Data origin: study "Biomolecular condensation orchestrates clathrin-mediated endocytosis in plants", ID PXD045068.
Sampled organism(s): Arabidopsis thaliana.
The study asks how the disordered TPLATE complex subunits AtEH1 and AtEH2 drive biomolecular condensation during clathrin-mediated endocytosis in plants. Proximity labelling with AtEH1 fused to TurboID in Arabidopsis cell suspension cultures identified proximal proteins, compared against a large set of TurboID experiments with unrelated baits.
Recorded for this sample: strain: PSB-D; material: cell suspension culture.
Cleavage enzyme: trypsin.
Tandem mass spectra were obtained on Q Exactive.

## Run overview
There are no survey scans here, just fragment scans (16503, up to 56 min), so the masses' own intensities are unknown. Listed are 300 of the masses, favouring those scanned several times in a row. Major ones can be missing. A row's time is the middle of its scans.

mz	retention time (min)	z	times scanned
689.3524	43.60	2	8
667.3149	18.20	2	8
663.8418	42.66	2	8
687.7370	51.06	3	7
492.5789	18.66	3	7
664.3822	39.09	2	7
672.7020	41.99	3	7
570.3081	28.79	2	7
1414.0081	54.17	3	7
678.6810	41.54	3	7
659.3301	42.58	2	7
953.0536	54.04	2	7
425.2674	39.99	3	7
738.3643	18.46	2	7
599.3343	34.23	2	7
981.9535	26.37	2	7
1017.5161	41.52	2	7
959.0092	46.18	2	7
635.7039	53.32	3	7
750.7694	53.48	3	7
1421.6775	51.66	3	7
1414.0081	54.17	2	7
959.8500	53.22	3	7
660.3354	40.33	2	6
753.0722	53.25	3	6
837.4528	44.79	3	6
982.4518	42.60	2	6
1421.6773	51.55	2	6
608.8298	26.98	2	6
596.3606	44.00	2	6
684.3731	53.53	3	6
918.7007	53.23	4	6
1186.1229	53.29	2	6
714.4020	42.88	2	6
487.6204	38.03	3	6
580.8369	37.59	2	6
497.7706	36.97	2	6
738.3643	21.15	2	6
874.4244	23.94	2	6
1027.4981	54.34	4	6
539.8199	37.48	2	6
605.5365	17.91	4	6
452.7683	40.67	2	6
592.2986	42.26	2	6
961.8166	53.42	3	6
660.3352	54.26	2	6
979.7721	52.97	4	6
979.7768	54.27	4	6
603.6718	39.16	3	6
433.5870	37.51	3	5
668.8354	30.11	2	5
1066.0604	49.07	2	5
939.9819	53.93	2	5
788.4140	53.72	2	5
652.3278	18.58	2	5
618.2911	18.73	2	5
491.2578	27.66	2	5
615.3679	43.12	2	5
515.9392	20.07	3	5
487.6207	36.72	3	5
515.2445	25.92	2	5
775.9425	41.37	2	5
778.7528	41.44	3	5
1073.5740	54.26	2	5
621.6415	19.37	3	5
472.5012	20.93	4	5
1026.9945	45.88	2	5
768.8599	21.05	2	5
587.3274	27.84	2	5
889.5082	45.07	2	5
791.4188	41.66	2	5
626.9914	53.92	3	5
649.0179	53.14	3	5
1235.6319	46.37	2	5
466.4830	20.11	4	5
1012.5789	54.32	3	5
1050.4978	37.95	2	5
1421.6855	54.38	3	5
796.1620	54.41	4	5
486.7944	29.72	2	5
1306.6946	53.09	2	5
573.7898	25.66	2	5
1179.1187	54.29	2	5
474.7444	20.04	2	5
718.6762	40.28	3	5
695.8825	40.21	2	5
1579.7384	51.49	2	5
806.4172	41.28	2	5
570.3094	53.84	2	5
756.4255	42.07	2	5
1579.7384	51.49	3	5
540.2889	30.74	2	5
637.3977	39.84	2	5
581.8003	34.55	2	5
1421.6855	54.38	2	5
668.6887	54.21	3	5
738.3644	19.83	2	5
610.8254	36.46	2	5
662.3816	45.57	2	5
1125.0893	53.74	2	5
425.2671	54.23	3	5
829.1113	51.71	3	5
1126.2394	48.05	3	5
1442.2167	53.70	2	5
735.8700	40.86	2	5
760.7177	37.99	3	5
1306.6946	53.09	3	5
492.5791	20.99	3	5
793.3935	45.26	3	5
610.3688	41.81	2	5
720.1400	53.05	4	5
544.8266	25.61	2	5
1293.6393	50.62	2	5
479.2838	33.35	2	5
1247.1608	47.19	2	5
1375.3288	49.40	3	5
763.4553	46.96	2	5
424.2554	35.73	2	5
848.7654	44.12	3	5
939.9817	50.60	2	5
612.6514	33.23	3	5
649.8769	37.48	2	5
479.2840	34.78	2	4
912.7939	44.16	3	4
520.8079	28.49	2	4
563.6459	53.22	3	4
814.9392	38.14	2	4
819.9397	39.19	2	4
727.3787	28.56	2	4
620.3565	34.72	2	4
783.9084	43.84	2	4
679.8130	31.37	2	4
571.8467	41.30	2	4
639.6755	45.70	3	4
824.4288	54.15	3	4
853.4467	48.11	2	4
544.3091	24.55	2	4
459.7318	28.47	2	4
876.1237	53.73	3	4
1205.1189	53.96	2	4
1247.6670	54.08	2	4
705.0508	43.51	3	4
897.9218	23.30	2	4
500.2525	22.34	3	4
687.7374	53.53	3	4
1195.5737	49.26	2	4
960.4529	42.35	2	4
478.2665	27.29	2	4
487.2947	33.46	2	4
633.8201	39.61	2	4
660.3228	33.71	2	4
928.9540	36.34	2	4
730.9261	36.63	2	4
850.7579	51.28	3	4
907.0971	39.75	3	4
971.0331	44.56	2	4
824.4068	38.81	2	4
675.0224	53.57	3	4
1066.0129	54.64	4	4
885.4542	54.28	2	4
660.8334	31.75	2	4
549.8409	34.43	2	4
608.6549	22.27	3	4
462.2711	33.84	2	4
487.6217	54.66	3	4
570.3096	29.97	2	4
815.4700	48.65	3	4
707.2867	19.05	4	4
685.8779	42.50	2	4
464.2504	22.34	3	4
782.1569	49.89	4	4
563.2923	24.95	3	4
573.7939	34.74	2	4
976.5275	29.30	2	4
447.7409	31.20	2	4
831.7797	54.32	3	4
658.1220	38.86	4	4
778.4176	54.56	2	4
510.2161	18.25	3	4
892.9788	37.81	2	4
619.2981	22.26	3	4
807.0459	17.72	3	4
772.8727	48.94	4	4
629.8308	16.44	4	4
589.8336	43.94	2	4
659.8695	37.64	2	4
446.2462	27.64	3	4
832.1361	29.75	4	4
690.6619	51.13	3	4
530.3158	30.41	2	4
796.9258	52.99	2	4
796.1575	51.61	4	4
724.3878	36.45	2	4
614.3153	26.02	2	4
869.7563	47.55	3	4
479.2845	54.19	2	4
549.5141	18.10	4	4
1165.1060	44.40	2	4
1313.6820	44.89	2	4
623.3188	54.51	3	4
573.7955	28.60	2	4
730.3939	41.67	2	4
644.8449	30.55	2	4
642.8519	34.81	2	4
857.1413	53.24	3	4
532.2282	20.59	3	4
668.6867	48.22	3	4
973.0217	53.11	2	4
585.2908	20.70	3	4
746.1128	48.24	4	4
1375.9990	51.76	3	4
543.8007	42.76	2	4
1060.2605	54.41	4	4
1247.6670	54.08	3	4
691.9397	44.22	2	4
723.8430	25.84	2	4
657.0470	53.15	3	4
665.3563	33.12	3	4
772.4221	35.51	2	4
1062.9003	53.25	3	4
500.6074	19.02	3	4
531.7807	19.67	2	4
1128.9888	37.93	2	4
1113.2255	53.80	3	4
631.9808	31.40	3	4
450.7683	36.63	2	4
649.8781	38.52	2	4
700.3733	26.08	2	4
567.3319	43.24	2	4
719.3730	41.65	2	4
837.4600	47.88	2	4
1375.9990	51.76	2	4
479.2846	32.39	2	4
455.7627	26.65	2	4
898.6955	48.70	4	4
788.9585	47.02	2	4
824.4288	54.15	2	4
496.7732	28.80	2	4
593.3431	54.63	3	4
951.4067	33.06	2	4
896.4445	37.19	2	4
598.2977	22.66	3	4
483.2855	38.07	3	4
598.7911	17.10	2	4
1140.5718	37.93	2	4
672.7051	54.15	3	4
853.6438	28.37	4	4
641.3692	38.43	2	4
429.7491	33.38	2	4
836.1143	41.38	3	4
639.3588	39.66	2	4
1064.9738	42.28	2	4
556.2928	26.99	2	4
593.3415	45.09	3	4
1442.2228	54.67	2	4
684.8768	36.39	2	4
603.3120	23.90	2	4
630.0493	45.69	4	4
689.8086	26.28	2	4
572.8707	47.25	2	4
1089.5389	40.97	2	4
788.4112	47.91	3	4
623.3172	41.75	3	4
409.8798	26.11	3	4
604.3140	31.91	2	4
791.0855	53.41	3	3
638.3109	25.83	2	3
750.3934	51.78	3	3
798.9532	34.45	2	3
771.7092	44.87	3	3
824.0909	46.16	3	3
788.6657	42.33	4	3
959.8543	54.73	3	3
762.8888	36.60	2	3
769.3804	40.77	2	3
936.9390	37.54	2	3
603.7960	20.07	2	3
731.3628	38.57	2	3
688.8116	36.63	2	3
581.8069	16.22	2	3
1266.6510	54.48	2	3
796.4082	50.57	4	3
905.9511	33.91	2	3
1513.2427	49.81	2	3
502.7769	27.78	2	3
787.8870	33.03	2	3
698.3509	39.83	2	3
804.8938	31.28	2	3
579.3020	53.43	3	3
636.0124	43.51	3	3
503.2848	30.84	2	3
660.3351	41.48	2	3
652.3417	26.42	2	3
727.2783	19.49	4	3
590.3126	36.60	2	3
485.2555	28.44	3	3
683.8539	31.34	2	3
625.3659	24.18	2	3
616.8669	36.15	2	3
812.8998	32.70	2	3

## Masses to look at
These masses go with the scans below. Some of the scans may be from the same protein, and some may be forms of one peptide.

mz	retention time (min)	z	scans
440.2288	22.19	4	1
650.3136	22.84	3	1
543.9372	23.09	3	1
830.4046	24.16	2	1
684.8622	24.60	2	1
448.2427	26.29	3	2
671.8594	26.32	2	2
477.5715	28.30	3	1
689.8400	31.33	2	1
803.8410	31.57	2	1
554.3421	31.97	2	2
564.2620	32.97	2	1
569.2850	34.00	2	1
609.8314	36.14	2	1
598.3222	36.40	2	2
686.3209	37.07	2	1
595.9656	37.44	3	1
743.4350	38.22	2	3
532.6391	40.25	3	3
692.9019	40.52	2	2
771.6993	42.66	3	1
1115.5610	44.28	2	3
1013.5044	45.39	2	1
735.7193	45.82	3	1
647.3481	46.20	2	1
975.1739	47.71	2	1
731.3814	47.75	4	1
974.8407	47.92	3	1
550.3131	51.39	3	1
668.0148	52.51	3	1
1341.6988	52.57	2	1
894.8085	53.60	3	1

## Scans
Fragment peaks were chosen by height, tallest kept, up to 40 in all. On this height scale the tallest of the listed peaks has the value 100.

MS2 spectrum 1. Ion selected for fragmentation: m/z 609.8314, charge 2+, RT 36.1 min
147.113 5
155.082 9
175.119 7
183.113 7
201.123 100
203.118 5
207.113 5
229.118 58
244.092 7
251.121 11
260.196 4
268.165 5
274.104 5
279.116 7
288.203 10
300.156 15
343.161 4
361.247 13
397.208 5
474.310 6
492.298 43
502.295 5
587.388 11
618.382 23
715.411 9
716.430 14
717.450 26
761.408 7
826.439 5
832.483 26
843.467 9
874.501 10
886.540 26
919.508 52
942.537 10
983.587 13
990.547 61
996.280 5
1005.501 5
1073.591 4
Best hit: DLASDVGSITLK - confident
Peak identities: y1 +K = 147.113, y2 +L = 260.196, y3 +T = 361.247, y6 +GSI = 618.382, y7 +V = 717.450, y8 +D = 832.483, y9 +S = 919.508, y10 +A = 990.547, b2 +DL = 229.118, b3 +A = 300.156, a2 = 201.123, internal-ASD = 274.104
Probably mixed in: FMVQNVVDLR [z=2] - y1 = 175.119, b2 = 279.116, y2 = 288.203, y4 = 502.295, y6 = 715.411, y7 = 843.467, y8 = 942.537

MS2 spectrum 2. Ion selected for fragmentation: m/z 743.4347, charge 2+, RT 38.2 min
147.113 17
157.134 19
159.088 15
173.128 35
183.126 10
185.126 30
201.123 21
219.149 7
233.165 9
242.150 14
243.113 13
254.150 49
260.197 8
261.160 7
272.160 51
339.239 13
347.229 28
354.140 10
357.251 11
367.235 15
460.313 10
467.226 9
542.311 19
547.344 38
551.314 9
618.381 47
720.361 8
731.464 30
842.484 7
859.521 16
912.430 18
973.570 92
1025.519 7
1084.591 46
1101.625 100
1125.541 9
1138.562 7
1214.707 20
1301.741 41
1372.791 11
Best hit: IASIQNQLASLSIK - confident
Peak identities: y1 +K = 147.113, y2 +I = 260.197, y3 +S = 347.229, y4 +L = 460.313, y5 +S = 547.344, y6 +A = 618.381, y7 +L = 731.464, y8 +Q = 859.521, y9 +N = 973.570, y10 +Q = 1101.625, y10++ = 551.314, y11 +I = 1214.707, y12 +S = 1301.741, b2 +IA = 185.126, b3 +S = 272.160, y10-NH3 = 1084.591, y10-H2O++ = 542.311, b3-H2O = 254.150, b4-H2O = 367.235, a2 = 157.134, internal-SI-CO = 173.128, internal-SI = 201.123, internal-IQ = 242.150

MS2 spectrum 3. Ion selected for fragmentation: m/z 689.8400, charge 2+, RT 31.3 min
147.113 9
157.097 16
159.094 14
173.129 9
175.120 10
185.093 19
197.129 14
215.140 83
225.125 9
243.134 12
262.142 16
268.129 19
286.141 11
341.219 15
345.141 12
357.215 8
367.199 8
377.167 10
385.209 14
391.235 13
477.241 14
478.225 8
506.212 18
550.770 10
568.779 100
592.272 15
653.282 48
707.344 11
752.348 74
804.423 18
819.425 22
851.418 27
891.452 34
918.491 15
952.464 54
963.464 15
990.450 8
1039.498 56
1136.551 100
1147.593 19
Best hit: EIPSTVVFEDDK - confident
Peak identities: y1 +K = 147.113, y2 +D = 262.142, y3 +D = 377.167, y4 +E = 506.212, y5 +F = 653.282, y6 +V = 752.348, y7 +V = 851.418, y8 +T = 952.464, y9 +S = 1039.498, y10 +P = 1136.551, y10++ = 568.779, b2 +EI = 243.134, b2-H2O = 225.125, a2 = 215.140, internal-PS-CO = 157.097, internal-PS = 185.093, internal-PST-H2O = 268.129, internal-PST = 286.141, internal-PSTV = 385.209

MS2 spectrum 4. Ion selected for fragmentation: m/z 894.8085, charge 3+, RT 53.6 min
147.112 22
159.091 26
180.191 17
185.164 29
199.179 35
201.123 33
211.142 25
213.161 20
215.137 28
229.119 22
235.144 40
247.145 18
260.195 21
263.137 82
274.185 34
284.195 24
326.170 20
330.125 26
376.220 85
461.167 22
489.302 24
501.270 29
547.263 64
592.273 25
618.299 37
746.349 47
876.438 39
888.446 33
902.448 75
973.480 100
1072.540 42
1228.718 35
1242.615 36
Best hit: VYLLPEFQFVQVFVAGVQAPSMGR - fairly confident
Peak identities: y5 = 547.263, y6 +A = 618.299, y7 +Q = 746.349, y9 +GV = 902.448, y10 +A = 973.480, y11 +V = 1072.540, b2 +VY = 263.137, b3 +L = 376.220, b4 +L = 489.302, a2 = 235.144, internal-LP = 211.142, internal-FV = 247.145

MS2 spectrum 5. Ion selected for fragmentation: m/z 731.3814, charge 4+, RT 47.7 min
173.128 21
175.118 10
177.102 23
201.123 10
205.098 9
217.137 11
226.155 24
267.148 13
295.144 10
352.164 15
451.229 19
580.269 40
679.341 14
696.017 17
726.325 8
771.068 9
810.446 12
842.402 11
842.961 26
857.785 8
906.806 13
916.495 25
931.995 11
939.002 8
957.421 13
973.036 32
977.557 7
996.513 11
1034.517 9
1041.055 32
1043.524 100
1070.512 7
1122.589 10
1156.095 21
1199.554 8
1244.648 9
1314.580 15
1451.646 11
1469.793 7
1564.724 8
Best hit: GFFFLPKPPTLILHDEIDYVEFER - confident
Peak identities: y1 +R = 175.118, y3 +FE = 451.229, y4 +E = 580.269, y5 +V = 679.341, y6 +Y = 842.402, y7 +D = 957.421, y8 +I = 1070.512, y9 +E = 1199.554, y10 +D = 1314.580, y11 +H = 1451.646, y11++ = 726.325, y12 +L = 1564.724, y17++ = 1043.524, y17+++ = 696.017, y19++ +PK = 1156.095, y19+++ = 771.068, y21+++ +FL = 857.785, y22+++ +F = 906.806, b2 +GF = 205.098, b3 +F = 352.164, b18++ = 1041.055, b19++ +Y = 1122.589, y17-H2O++ = 1034.517, a2 = 177.102, internal-PK = 226.155, internal-FF-CO = 267.148, internal-FF = 295.144

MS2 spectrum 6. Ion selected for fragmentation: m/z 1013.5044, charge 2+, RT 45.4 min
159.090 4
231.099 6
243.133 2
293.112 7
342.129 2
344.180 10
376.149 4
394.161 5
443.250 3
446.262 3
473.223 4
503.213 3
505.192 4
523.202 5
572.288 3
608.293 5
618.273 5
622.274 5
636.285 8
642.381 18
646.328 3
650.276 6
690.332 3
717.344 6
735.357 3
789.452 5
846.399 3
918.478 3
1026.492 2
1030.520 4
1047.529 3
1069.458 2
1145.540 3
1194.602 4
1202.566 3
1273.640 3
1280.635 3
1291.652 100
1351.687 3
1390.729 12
Best hit: YETELVPFEEFPVALDK - confident
Peak identities: y4 = 446.262, y6 +PV = 642.381, y7 +F = 789.452, y8 +E = 918.478, y9 +E = 1047.529, y10 +F = 1194.602, y11 +P = 1291.652, y11++ = 646.328, y12 +V = 1390.729, b2 +YE = 293.112, b3 +T = 394.161, b4 +E = 523.202, b5 +L = 636.285, b6 +V = 735.357, y9-NH3 = 1030.520, y11-H2O = 1273.640, b3-H2O = 376.149, b4-H2O = 505.192, b5-H2O = 618.273, b6-H2O = 717.344, a5 = 608.293, internal-ET = 231.099, internal-EL = 243.133, internal-TEL = 344.180, internal-TELV = 443.250, internal-ETEL = 473.223, internal-PFEE = 503.213, internal-PFEEF = 650.276

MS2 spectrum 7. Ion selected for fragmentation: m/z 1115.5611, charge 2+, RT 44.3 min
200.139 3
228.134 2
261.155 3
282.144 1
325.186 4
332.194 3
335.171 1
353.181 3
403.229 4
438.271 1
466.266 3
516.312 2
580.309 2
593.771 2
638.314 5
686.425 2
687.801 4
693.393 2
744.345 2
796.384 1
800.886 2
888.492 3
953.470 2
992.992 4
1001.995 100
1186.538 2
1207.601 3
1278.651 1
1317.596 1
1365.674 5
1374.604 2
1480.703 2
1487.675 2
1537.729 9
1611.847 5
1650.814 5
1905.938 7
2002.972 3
Best hit: NLPPSAIGDSAGFDAMGLLAANK - confident
Peak identities: y2 +NK = 261.155, y3 +A = 332.194, y4 +A = 403.229, y5 +L = 516.312, y7 +GL = 686.425, y9 +AM = 888.492, y12 +GFD = 1207.601, y13 +A = 1278.651, y14 +S = 1365.674, y15 +D = 1480.703, y16 +G = 1537.729, y17 +I = 1650.814, y20 +PSA = 1905.938, y20++ = 953.470, y21 +P = 2002.972, y21++ = 1001.995, b2 +NL = 228.134, b3 +P = 325.186, b6 +PSA = 580.309, b7 +I = 693.393, y21-H2O++ = 992.992, a2 = 200.139, internal-PPS = 282.144, internal-PPSA = 353.181, internal-PPSAI = 466.266

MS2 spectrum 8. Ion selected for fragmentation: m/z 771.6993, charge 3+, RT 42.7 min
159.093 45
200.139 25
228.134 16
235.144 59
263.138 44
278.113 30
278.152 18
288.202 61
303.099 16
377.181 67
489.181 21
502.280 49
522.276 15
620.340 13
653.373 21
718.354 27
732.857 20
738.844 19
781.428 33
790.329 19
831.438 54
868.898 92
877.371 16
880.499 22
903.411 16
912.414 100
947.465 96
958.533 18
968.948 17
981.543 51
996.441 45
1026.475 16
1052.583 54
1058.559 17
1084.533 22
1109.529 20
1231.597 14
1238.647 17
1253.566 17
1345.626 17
Best hit: VYNISPYMNFHPGGVDMLMK - confident
Peak identities: y2 +MK = 278.152, y4 +ML = 522.276, y9 = 947.465, y10 +H = 1084.533, y11 +F = 1231.597, y12 +N = 1345.626, y13++ +M = 738.844, y15++ +PY = 868.898, y16++ +S = 912.414, y17++ +I = 968.948, b2 +VY = 263.138, b3 +N = 377.181, y6-H2O = 718.354, y16-H2O++ = 903.411, a2 = 235.144, internal-NI-CO = 200.139, internal-NI = 228.134, internal-YN = 278.113, internal-PYMNFH = 790.329

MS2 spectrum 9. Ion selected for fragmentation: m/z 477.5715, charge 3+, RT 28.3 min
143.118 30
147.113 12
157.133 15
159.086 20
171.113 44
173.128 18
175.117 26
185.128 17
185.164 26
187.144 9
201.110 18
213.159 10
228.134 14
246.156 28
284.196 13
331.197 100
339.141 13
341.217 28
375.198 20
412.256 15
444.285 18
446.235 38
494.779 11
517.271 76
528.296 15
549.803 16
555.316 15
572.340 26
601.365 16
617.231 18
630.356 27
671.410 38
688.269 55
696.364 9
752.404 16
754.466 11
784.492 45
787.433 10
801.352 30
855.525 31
Best hit: SNHYDALLAAEAR - confident
Peak identities: y1 +R = 175.117, y2 +A = 246.156, y3 +E = 375.198, y4 +A = 446.235, y5 +A = 517.271, y6 +L = 630.356, b3 +SNH = 339.141, b5 +YD = 617.231, b6 +A = 688.269, b7 +L = 801.352

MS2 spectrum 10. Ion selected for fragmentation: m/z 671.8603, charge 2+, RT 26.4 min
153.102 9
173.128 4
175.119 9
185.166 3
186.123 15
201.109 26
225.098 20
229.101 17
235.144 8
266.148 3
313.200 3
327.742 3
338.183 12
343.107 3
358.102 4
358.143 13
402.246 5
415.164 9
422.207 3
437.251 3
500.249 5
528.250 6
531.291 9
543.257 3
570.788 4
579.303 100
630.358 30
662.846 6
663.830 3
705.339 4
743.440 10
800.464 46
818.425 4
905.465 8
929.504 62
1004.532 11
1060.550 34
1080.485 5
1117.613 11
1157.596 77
Best hit: GKPMEGIVEQVR - confident
Peak identities: y1 +R = 175.119, y3 +QV = 402.246, y4 +E = 531.291, y5 +V = 630.358, y6 +I = 743.440, y7 +G = 800.464, y8 +E = 929.504, y9 +M = 1060.550, y10 +P = 1157.596, y10++ = 579.303, b2 +GK = 186.123, b5 +PME = 543.257, y10-NH3++ = 570.788, b3-NH3 = 266.148, internal-PM = 229.101, internal-PME = 358.143, internal-PMEG = 415.164, internal-PMEGI = 528.250

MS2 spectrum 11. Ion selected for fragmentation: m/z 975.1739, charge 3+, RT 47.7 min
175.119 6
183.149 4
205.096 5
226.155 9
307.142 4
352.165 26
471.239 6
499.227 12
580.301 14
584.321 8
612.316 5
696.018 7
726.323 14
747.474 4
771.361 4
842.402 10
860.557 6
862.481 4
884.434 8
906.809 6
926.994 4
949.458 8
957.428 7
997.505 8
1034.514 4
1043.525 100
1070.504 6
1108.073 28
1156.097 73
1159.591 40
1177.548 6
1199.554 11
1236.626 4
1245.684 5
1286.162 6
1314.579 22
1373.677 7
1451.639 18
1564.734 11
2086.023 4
Best hit: GFFFLPKPPTLILHDEIDYVEFER with an M+1 precursor - confident
Peak identities: y1 +R = 175.119, y6 = 842.402, y7 +D = 957.428, y8 +I = 1070.504, y9 +E = 1199.554, y10 +D = 1314.579, y11 +H = 1451.639, y11++ = 726.323, y12 +L = 1564.734, y17 = 2086.023, y17++ = 1043.525, y19++ +PK = 1156.097, y21++ +FL = 1286.162, y22+++ +F = 906.809, b2 +GF = 205.096, b3 +F = 352.165, b4 +F = 499.227, b5 +L = 612.316, b11 = 1245.684, b15++ = 862.481, b16++ +E = 926.994, b21++ = 1236.626, y17-H2O++ = 1034.514, a4 = 471.239, a5 = 584.321, internal-PK = 226.155

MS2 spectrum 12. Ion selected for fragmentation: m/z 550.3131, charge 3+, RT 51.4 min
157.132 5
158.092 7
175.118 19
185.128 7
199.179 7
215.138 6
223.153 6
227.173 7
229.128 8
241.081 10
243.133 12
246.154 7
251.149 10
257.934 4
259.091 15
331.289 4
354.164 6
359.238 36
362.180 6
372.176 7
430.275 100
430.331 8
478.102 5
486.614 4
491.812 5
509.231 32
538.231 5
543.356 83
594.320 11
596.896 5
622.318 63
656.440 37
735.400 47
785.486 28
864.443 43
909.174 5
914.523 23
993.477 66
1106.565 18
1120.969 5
Best hit: HLEELLEELIAIAR - confident
Peak identities: y1 +R = 175.118, y2 +A = 246.154, y3 +I = 359.238, y4 +A = 430.275, y5 +I = 543.356, y6 +L = 656.440, y7 +E = 785.486, y8 +E = 914.523, b2 +HL = 251.149, b4 +EE = 509.231, b5 +L = 622.318, b6 +L = 735.400, b7 +E = 864.443, b8 +E = 993.477, b9 +L = 1106.565, y1-NH3 = 158.092, y2-NH3 = 229.128, b3-H2O = 362.180, a2 = 223.153, a5 = 594.320, internal-IA-CO = 157.132, internal-IA = 185.128, internal-LL-CO = 199.179, internal-LE-CO = 215.138, internal-LL = 227.173, internal-EE-H2O = 241.081, internal-LE = 243.133, internal-EE = 259.091, internal-LEE-H2O = 354.164, internal-LEE = 372.176

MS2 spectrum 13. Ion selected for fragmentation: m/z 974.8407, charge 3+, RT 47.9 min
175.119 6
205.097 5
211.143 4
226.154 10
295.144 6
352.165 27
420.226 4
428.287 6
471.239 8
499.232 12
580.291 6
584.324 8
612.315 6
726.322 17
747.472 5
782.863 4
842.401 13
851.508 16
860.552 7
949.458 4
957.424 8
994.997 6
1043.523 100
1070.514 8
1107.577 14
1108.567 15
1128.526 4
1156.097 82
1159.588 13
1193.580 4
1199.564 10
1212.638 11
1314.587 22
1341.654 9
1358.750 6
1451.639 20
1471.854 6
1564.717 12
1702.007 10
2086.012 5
The same neutral mass as scan 5, at another charge and at about the same time. Shared peaks include scan 5's y8, y9, y10, y11, y11++, y12, y17++ and y19++.
Best hit: GFFFLPKPPTLILHDEIDYVEFER - confident
Peak identities: y1 +R = 175.119, y6 = 842.401, y7 +D = 957.424, y8 +I = 1070.514, y9 +E = 1199.564, y10 +D = 1314.587, y11 +H = 1451.639, y11++ = 726.322, y12 +L = 1564.717, y12++ = 782.863, y16++ = 994.997, y17++ +P = 1043.523, y18++ +K = 1107.577, y19++ +P = 1156.097, y20++ +L = 1212.638, b2 +GF = 205.097, b3 +F = 352.165, b4 +F = 499.232, b5 +L = 612.315, b13 = 1471.854, a4 = 471.239, a5 = 584.324, internal-LP = 211.143, internal-PK = 226.154, internal-FF = 295.144

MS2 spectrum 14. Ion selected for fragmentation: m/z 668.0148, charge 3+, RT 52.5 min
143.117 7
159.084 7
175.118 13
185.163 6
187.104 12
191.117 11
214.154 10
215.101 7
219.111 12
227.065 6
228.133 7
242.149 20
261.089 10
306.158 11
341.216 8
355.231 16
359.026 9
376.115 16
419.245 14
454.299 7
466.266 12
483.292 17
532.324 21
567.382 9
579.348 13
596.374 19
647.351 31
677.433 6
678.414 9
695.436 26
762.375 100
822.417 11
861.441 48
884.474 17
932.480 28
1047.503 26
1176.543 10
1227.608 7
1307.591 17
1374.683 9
Best hit: QILQLVMEDAVDDLLMR - confident
Peak identities: y1 +R = 175.118, y2 +M = 306.158, y3 +L = 419.245, y4 +L = 532.324, y5 +D = 647.351, y6 +D = 762.375, y7 +V = 861.441, y8 +A = 932.480, y9 +D = 1047.503, y10 +E = 1176.543, y11 +M = 1307.591, b2 +QI = 242.149, b3 +L = 355.231, b4 +Q = 483.292, b5 +L = 596.374, b6 +V = 695.436, b4-NH3 = 466.266, b5-NH3 = 579.348, b6-H2O = 677.433, b6-NH3 = 678.414, a2 = 214.154, internal-VD = 215.101, internal-ME = 261.089, internal-QLV = 341.216, internal-MED = 376.115, internal-LQLV = 454.299

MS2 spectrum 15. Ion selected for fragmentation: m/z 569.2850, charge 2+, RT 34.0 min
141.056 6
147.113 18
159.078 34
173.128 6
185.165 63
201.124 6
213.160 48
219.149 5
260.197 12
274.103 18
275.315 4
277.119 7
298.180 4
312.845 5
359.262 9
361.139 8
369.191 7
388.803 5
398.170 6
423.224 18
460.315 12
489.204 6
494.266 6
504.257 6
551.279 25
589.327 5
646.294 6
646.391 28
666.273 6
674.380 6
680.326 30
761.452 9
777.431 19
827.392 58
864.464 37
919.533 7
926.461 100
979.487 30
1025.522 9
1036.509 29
Best hit: TGDSMWTVLK - confident
Peak identities: y1 +K = 147.113, y2 +L = 260.197, y3 +V = 359.262, y4 +T = 460.315, y5 +W = 646.391, y6 +M = 777.431, y7 +S = 864.464, y8 +D = 979.487, y9 +G = 1036.509, b2 +TG = 159.078, b3 +D = 274.103, b4 +S = 361.139
Probably mixed in: IVVFEGAFEK [z=2] - b2 = 213.160, y3 = 423.224, y5 = 551.279, y6 = 680.326, y7 = 827.392, y8 = 926.461, y9 = 1025.522

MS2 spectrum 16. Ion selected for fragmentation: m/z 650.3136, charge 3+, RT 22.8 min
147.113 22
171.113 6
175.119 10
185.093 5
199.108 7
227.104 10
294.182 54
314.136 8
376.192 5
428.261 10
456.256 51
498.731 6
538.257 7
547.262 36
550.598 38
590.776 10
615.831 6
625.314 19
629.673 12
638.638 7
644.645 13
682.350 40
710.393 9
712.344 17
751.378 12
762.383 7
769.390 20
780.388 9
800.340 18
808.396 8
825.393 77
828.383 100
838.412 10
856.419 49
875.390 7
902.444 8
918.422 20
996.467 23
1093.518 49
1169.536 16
Best hit: RLGEPESSPSEKENDFK - confident
Peak identities: y1 +K = 147.113, y2 +F = 294.182, y6 = 780.388, y8 +SE = 996.467, y8++ = 498.731, y9 +P = 1093.518, y9++ = 547.262, y10++ +S = 590.776, b4 = 456.256, b6 +PE = 682.350, b7 +S = 769.390, b8 +S = 856.419, b11 +PSE = 1169.536, b15++ = 828.383, y6-H2O = 762.383, y9-H2O++ = 538.257, b7-H2O = 751.378, b7-H2O++ = 376.192, b8-H2O = 838.412, a4 = 428.261, p-NH3+++ = 644.645, internal-LG = 171.113, internal-SP = 185.093, internal-EP-CO = 199.108, internal-EP = 227.104, internal-PES = 314.136

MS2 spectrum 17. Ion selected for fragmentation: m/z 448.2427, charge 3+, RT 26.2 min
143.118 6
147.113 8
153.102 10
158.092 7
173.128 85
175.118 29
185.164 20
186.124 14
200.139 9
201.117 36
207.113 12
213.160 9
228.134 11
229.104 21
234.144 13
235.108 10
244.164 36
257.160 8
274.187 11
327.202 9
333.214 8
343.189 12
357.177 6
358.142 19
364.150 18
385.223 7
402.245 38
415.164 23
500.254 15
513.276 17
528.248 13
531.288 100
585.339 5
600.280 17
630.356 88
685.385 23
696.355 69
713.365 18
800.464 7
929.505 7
Same neutral mass as scan 10, in a different charge state and at about the same time. The peaks in common include that scan's b2, y1, y3, y4, y5, y7 and y8.
Best hit: GKPMEGIVEQVR - confident
Peak identities: y1 +R = 175.118, y2 +V = 274.187, y3 +Q = 402.245, y4 +E = 531.288, y5 +V = 630.356, y7 +GI = 800.464, y8 +E = 929.505, b2 +GK = 186.124, b6 = 600.280, b7 +I = 713.365, y1-NH3 = 158.092, y2-NH3 = 257.160, y3-NH3 = 385.223, y4-H2O = 513.276, internal-IV-CO = 185.164, internal-QV-CO = 200.139, internal-IV = 213.160, internal-QV = 228.134, internal-VEQ = 357.177, internal-PME = 358.142, internal-PMEG = 415.164, internal-PMEGI = 528.248

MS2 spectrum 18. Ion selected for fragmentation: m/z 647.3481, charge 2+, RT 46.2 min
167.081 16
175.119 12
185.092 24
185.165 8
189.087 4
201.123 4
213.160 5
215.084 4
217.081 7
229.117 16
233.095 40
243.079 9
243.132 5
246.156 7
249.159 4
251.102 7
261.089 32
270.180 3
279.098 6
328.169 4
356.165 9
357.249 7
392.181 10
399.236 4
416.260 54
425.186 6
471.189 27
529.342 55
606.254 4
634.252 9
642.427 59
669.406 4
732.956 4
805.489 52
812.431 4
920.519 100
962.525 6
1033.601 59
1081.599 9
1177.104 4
Best hit: EMIDYLLGLAR - confident
Peak identities: y1 +R = 175.119, y2 +A = 246.156, y4 +GL = 416.260, y5 +L = 529.342, y6 +L = 642.427, y7 +Y = 805.489, y8 +D = 920.519, y9 +I = 1033.601, b2 +EM = 261.089, y4-NH3 = 399.236, b2-H2O = 243.079, b3-H2O = 356.165, b4-H2O = 471.189, b5-H2O = 634.252, a2 = 233.095, internal-ID-CO = 201.123, internal-ID = 229.117, internal-DY-CO = 251.102, internal-DY = 279.098, internal-IDY = 392.181

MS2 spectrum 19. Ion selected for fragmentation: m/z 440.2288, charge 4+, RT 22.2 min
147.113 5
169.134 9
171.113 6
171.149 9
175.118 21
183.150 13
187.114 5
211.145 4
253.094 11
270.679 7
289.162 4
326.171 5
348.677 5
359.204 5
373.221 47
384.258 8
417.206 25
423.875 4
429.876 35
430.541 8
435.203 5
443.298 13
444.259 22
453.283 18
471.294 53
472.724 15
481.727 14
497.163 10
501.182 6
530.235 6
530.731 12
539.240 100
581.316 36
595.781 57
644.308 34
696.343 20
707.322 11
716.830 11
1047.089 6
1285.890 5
Best hit: KVVGSPLDEHDHAPTR - confident
Peak identities: y1 +R = 175.118, y3 +PT = 373.221, y3++ = 187.114, y4 +A = 444.259, y5 +H = 581.316, y6 +D = 696.343, y6++ = 348.677, y7++ +H = 417.206, y8++ +E = 481.727, y9++ +D = 539.240, y10++ +L = 595.781, y11++ +P = 644.308, y11+++ = 429.876, b4 = 384.258, b5 +S = 471.294, y8-H2O++ = 472.724, y9-H2O++ = 530.235, y9-NH3++ = 530.731, y13-H2O++ = 707.322, b2-NH3 = 211.145, b5-H2O = 453.283, a5 = 443.298, internal-HD = 253.094, internal-PLD = 326.171, internal-DEHD = 497.163

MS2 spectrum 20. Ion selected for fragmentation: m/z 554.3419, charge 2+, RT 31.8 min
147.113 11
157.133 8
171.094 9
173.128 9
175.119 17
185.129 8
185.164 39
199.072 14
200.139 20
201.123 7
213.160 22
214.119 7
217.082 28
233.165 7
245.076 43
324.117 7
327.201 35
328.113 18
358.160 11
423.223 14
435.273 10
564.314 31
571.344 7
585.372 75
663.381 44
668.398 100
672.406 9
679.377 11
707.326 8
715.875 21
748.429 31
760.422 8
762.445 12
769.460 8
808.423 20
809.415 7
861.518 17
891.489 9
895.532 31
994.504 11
Best hit: LVNLPPVEVK - confident
Peak identities: y1 +K = 147.113, y5 = 571.344, y6 +P = 668.398, y8 +NL = 895.532, b2 +LV = 213.160, b3 +N = 327.201, a2 = 185.164, internal-PPVE = 423.223

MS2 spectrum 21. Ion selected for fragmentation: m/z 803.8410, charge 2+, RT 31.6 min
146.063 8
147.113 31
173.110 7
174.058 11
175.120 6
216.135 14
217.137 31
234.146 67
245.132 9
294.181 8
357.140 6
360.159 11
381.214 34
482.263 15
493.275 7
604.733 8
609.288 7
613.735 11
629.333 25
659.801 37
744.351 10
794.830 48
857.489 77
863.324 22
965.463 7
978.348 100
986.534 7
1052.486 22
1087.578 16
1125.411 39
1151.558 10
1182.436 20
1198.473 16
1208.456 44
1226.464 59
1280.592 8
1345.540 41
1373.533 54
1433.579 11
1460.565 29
Best hit: (ac)-MDTSRDDDFTFSK - confident
Peak identities: y1 +K = 147.113, y2 +S = 234.146, y3 +F = 381.214, y4 +T = 482.263, y5 +F = 629.333, y6 +D = 744.351, y11++ = 659.801, b1 +(ac)-M = 174.058, b7 = 863.324, b8 +D = 978.348, b9 +F = 1125.411, b10 +T = 1226.464, b10++ = 613.735, b11 +F = 1373.533, b12 +S = 1460.565, y2-H2O = 216.135, b10-H2O = 1208.456, b10-H2O++ = 604.733, a1 = 146.063, a10 = 1198.473, a11 = 1345.540, p-H2O++ = 794.830

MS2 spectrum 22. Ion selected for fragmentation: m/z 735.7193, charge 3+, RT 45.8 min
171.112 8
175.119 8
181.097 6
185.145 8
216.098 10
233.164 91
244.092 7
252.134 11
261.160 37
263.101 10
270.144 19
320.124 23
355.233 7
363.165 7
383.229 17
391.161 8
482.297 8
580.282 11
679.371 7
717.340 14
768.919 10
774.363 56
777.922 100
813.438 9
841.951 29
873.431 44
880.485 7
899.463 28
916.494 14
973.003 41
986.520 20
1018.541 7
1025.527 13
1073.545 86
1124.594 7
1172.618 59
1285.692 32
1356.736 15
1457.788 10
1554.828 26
Best hit: FLFDGAPTALVSLVGHNQYR - confident
Peak identities: y1 +R = 175.119, y5 = 717.340, y6 +G = 774.363, y7 +V = 873.431, y8 +L = 986.520, y9 +S = 1073.545, y10 +V = 1172.618, y11 +L = 1285.692, y12 +A = 1356.736, y13 +T = 1457.788, y14 +P = 1554.828, y14++ = 777.922, y16++ +GA = 841.951, y17++ +D = 899.463, y18++ +F = 973.003, b2 +FL = 261.160, b5 +FDG = 580.282, b16++ = 813.438, y14-H2O++ = 768.919, a2 = 233.164, internal-DGA = 244.092, internal-APT-H2O = 252.134, internal-FD = 263.101, internal-APT = 270.144, internal-FDG = 320.124, internal-PTAL = 383.229, internal-FDGA = 391.161, internal-PTALV = 482.297

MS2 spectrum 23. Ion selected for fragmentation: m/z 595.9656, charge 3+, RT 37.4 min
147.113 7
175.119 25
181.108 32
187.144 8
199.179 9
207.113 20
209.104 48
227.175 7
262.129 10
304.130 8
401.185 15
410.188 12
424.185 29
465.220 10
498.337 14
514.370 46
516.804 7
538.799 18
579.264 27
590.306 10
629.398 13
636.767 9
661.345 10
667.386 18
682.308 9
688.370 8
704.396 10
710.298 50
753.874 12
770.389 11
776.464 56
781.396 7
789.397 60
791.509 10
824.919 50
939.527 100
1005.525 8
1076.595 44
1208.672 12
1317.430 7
Best hit: HAAGGANMHYFDLLIR - confident
Peak identities: y1 +R = 175.119, y4 +LLI = 514.370, y5 +D = 629.398, y6 +F = 776.464, y7 +Y = 939.527, y8 +H = 1076.595, y8++ = 538.799, y10++ +NM = 661.345, y13++ +GGA = 753.874, y14++ +A = 789.397, y15++ +A = 824.919, b2 +HA = 209.104, b6 = 465.220, b7 +N = 579.264, b8 +M = 710.298, b9++ +H = 424.185, b12++ +YFD = 636.767, b3-H2O = 262.129, a2 = 181.108, a8 = 682.308, internal-LL-CO = 199.179, internal-LL = 227.175

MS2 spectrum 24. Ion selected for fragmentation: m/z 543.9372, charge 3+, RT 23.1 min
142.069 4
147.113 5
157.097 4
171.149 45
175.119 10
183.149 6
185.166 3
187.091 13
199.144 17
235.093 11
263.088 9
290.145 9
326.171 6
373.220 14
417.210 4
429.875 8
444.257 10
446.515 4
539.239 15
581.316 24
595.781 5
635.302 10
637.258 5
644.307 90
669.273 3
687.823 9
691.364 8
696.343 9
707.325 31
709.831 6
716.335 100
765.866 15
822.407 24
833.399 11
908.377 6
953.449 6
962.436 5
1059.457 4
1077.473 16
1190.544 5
Relative to scan 19, this peptide measures about 128.10 Da lighter. Recurring here: that scan's y1, y3, y4, y5, y6, y9++, y10++ and y11++.
Best hit: VVGSPLDEHDHAPTR - confident
Peak identities: y1 +R = 175.119, y3 +PT = 373.220, y4 +A = 444.257, y5 +H = 581.316, y6 +D = 696.343, y7 +H = 833.399, y8 +E = 962.436, y9 +D = 1077.473, y9++ = 539.239, y10 +L = 1190.544, y10++ = 595.781, y11++ +P = 644.307, y12++ +S = 687.823, y13++ +G = 716.335, y14++ +V = 765.866, b2 +VV = 199.144, y9-H2O = 1059.457, y11-H2O++ = 635.302, y13-H2O++ = 707.325, a2 = 171.149, internal-VG = 157.097, internal-PLD = 326.171

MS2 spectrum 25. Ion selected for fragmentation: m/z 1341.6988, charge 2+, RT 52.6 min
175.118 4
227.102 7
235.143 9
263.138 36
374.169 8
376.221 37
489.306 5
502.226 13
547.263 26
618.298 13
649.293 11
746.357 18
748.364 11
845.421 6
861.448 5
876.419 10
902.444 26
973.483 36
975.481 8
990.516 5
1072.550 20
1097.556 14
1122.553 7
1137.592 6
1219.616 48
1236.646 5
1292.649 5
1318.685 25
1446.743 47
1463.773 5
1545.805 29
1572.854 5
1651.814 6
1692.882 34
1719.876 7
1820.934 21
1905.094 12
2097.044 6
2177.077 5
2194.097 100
The same neutral mass as scan 4, at another charge. Shared peaks include scan 4's b3, b4, y5, y6, y7, y9, y10 and y11.
Best hit: VYLLPEFQFVQVFVAGVQAPSMGR - fairly confident
Peak identities: y1 +R = 175.118, y5 = 547.263, y6 +A = 618.298, y7 +Q = 746.357, y8 +V = 845.421, y9 +G = 902.444, y10 +A = 973.483, y11 +V = 1072.550, y12 +F = 1219.616, y13 +V = 1318.685, y14 +Q = 1446.743, y15 +V = 1545.805, y16 +F = 1692.882, y17 +Q = 1820.934, y19 +EF = 2097.044, y20 +P = 2194.097, y20++ = 1097.556, b2 +VY = 263.138, b3 +L = 376.221, b4 +L = 489.306, b8 = 990.516, b9 +F = 1137.592, b12 +VQV = 1463.773, y20-NH3 = 2177.077, a2 = 235.143, internal-PE = 227.102, internal-PEF = 374.169, internal-PEFQ = 502.226, internal-PEFQF = 649.293, internal-PEFQFV = 748.364

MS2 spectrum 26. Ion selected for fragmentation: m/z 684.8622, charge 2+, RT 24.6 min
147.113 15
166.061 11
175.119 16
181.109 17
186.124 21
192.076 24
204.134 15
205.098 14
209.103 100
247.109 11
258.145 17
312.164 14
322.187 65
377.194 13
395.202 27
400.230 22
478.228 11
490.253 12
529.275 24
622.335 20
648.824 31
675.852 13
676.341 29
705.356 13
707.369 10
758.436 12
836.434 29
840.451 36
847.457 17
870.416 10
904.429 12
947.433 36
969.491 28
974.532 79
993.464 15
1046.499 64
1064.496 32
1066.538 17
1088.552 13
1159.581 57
Best hit: KEHPGIAFGEVGK - leaning
Peak identities: y1 +K = 147.113, y2 +G = 204.134, y7 = 707.369, y10 +PGI = 974.532, b2 +KE = 258.145, b3 +H = 395.202, b10 = 1066.538, y2-H2O = 186.124, b3-H2O = 377.194
Probably mixed in: AHLVNDVEDVEK [z=2] - b2 = 209.103, b3 = 322.187, y4 = 490.253, y8 = 947.433, b9 = 993.464, y9 = 1046.499, y10 = 1159.581

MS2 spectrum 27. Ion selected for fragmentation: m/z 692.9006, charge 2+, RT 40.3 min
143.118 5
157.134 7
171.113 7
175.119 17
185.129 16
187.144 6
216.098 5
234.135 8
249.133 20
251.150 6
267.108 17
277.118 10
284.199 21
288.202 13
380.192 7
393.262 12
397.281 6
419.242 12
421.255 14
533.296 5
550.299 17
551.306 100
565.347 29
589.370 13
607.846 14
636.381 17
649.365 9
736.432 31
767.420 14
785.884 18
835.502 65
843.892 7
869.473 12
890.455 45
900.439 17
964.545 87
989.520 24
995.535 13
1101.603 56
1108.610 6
Best hit: GLIHEVFTTVLR - confident
Peak identities: y1 +R = 175.119, y2 +L = 288.202, y5 +TTV = 589.370, y6 +F = 736.432, y7 +V = 835.502, y8 +E = 964.545, y9 +H = 1101.603, y9++ = 551.306, y10++ +I = 607.846, b2 +GL = 171.113, b3 +I = 284.199, b4 +H = 421.255, b5 +E = 550.299, b6 +V = 649.365, a2 = 143.118, a4 = 393.262, internal-IH = 251.150, internal-HE = 267.108, internal-IHE = 380.192

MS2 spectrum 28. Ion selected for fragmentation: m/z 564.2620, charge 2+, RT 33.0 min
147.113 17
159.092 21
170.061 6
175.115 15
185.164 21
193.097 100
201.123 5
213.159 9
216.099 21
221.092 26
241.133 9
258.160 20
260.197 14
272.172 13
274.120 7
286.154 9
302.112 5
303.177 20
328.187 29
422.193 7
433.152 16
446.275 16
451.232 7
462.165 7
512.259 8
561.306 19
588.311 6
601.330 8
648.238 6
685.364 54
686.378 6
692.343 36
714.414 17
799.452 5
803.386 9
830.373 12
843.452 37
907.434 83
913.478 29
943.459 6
Best hit: GYSQMDWLK - confident
Peak identities: y1 +K = 147.113, y2 +L = 260.197, y3 +W = 446.275, y4 +D = 561.306, y5 +M = 692.343, y7 +SQ = 907.434, b2 +GY = 221.092, a2 = 193.097, internal-SQ = 216.099, internal-DW-CO = 274.120, internal-DW = 302.112, internal-MDW = 433.152, internal-SQMD = 462.165, imm(W) = 159.092

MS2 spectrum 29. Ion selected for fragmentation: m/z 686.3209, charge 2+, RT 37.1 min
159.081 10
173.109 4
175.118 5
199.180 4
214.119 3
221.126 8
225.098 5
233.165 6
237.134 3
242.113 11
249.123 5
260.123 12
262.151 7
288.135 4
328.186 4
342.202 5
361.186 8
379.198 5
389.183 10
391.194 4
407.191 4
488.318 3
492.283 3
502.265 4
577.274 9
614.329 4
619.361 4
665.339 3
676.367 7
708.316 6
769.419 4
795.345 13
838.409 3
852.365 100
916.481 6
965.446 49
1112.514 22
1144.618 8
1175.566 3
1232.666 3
Best hit: TGTFLGSMWESR - confident
Peak identities: y1 +R = 175.118, y2 +S = 262.151, y3 +E = 391.194, y4 +W = 577.274, y5 +M = 708.316, y6 +S = 795.345, y7 +G = 852.365, y8 +L = 965.446, y9 +F = 1112.514, b3 +TGT = 260.123, b4 +F = 407.191, b3-H2O = 242.113, b4-H2O = 389.183, b5-H2O = 502.265, a4 = 379.198, internal-TF-CO = 221.126, internal-TF = 249.123

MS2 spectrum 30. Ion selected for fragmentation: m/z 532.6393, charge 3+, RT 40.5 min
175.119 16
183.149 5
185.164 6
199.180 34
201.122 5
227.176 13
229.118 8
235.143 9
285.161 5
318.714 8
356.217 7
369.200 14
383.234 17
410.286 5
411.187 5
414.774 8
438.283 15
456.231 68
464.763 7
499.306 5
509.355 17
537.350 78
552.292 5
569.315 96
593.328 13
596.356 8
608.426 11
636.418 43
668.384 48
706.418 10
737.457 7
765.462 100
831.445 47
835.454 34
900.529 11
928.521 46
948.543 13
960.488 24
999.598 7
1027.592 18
Best hit: RIPAVVEYVLSGHR - confident
Peak identities: y1 +R = 175.119, y3 +GH = 369.200, y4 +S = 456.231, y5 +L = 569.315, y5++ = 285.161, y6 +V = 668.384, y7 +Y = 831.445, y8 +E = 960.488, b4 = 438.283, b5 +V = 537.350, b6 +V = 636.418, b6++ = 318.714, b7 +E = 765.462, b7++ = 383.234, b8 +Y = 928.521, b8++ = 464.763, b9 +V = 1027.592, y5-NH3 = 552.292, a4 = 410.286, a5 = 509.355, a6 = 608.426, a8 = 900.529, a9 = 999.598, internal-LS = 201.122, internal-VE = 229.118

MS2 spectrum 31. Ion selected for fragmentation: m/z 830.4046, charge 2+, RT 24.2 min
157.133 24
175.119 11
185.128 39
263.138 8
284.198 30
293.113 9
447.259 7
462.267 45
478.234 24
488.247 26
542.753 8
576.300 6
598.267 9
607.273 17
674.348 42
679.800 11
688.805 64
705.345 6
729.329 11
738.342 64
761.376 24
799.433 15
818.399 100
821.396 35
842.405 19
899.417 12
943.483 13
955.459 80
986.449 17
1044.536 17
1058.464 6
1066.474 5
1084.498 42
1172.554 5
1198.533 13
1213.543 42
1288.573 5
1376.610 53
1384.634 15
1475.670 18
Best hit: AIVYEEHGSPDSVTR - confident
Peak identities: y1 +R = 175.119, y4 +SVT = 462.267, y6 +PD = 674.348, y7 +S = 761.376, y8 +G = 818.399, y9 +H = 955.459, y9++ = 478.234, y10 +E = 1084.498, y10++ = 542.753, y11 +E = 1213.543, y11++ = 607.273, y12 +Y = 1376.610, y12++ = 688.805, y13 +V = 1475.670, y13++ = 738.342, b2 +AI = 185.128, b3 +V = 284.198, b4 +Y = 447.259, b5 +E = 576.300, b6 +E = 705.345, b7 +H = 842.405, b8 +G = 899.417, b9 +S = 986.449, b11 +PD = 1198.533, b13 +SV = 1384.634, y11-H2O++ = 598.267, y12-H2O++ = 679.800, y13-H2O++ = 729.329, a2 = 157.133, p-H2O++ = 821.396, internal-VY = 263.138, internal-YE = 293.113

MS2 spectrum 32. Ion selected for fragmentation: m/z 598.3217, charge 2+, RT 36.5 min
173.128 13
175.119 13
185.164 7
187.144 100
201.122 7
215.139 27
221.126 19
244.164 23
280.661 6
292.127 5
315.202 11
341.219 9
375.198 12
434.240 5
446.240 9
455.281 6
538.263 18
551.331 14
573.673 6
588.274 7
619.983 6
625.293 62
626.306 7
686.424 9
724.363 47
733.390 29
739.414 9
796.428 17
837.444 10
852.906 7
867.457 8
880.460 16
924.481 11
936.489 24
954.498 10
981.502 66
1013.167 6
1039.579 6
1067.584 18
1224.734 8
Best hit: TITFSSLMAPK - confident
Peak identities: y2 +PK = 244.164, y3 +A = 315.202, y4 +M = 446.240, y7 +SSL = 733.390, y8 +F = 880.460, y9 +T = 981.502, b2 +TI = 215.139, a2 = 187.144, internal-SL-CO = 173.128, internal-SL = 201.122
Probably mixed in: GVRPESIGASLVSYAER [z=3] - y1 = 175.119, y3 = 375.198, y4 = 538.263, y5 = 625.293, y6 = 724.363, b8 = 796.428, y7 = 837.444, y8 = 924.481, b10 = 954.498, b11 = 1067.584

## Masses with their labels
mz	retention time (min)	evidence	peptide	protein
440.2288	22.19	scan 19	KVVGSPLDEHDHAPTR	hypothetical protein (A0A7G2E6M3)
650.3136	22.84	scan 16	RLGEPESSPSEKENDFK	hypothetical protein (A0A7G2E6M3)
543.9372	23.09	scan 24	VVGSPLDEHDHAPTR	hypothetical protein (A0A7G2E6M3)
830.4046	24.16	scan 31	AIVYEEHGSPDSVTR	At3g45770
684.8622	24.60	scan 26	KEHPGIAFGEVGK (uncertain)	SSRP1, if the peptide is right
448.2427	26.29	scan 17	GKPMEGIVEQVR	TSN1 (or a close relative)
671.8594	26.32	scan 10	GKPMEGIVEQVR	TSN1 (or a close relative)
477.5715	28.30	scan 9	SNHYDALLAAEAR	TSN1 (or a close relative)
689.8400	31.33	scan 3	EIPSTVVFEDDK	HINT1
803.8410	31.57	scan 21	(ac)-MDTSRDDDFTFSK	RLF
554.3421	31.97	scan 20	LVNLPPVEVK	At3g45770
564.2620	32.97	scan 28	GYSQMDWLK	RLF
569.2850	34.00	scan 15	TGDSMWTVLK	RLF
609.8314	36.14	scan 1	DLASDVGSITLK	RLF
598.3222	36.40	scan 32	TITFSSLMAPK	TSN1
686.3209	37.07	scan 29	TGTFLGSMWESR	TSN1
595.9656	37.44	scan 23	HAAGGANMHYFDLLIR	SSRP1
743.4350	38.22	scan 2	IASIQNQLASLSIK	TSN1
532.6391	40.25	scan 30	RIPAVVEYVLSGHR	TSN1
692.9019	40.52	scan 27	GLIHEVFTTVLR	SSRP1
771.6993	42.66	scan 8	VYNISPYMNFHPGGVDMLMK	RLF
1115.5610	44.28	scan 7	NLPPSAIGDSAGFDAMGLLAANK	TSN1
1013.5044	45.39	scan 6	YETELVPFEEFPVALDK	At3g45770
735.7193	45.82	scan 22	FLFDGAPTALVSLVGHNQYR	hypothetical protein (A0A7G2E6M3)
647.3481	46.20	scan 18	EMIDYLLGLAR	At3g45770
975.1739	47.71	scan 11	GFFFLPKPPTLILHDEIDYVEFER with an M+1 precursor	SSRP1
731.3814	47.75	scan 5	GFFFLPKPPTLILHDEIDYVEFER	SSRP1
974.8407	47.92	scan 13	GFFFLPKPPTLILHDEIDYVEFER	SSRP1
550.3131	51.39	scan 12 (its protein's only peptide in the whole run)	HLEELLEELIAIAR	KDSA1 (rests on one peptide)
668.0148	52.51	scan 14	QILQLVMEDAVDDLLMR	hypothetical protein (A0A7G2E6M3)
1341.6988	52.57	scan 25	VYLLPEFQFVQVFVAGVQAPSMGR	TSN1
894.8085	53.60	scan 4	VYLLPEFQFVQVFVAGVQAPSMGR	TSN1

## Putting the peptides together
- Scans 1, 8, 15, 21 and 28: 5 peptides of Cytochrome b5 domain-containing protein RLF (RLF, Q9LXD1). These scans cover residues 1-13, 23-34, 101-109, 139-148 and 151-170 of its 211 residues.
- Scans 2, 4, 7, 9, 10, 17, 25, 29, 30 and 32: 8 peptides of Ribonuclease TUDOR 1 (TSN1, Q8VZG7). These scans cover residues 40-50, 162-196, 203-226, 534-546, 588-601, 656-667 and 760-773 of its 991 residues. 2 of the peptides could also come from a close relative.
- Scans 5, 11, 13, 23 and 27: 3 peptides of FACT complex subunit SSRP1 (SSRP1, Q05153). These scans cover residues 318-329 and 368-407 of its 646 residues. Scan 26 may belong here too.
- Scans 6, 18, 20 and 31: 4 peptides of Enoyl-[acyl-carrier-protein] reductase, mitochondrial (At3g45770, Q8LCU7). These scans cover residues 47-71, 328-338 and 344-360 of its 375 residues.
- Scans 14, 16, 19, 22 and 24: 5 peptides of hypothetical protein (AT9943_LOCUS6838, A0A7G2E6M3). These scans cover residues 660-675, 745-761, 826-842 and 924-943 of its 994 residues.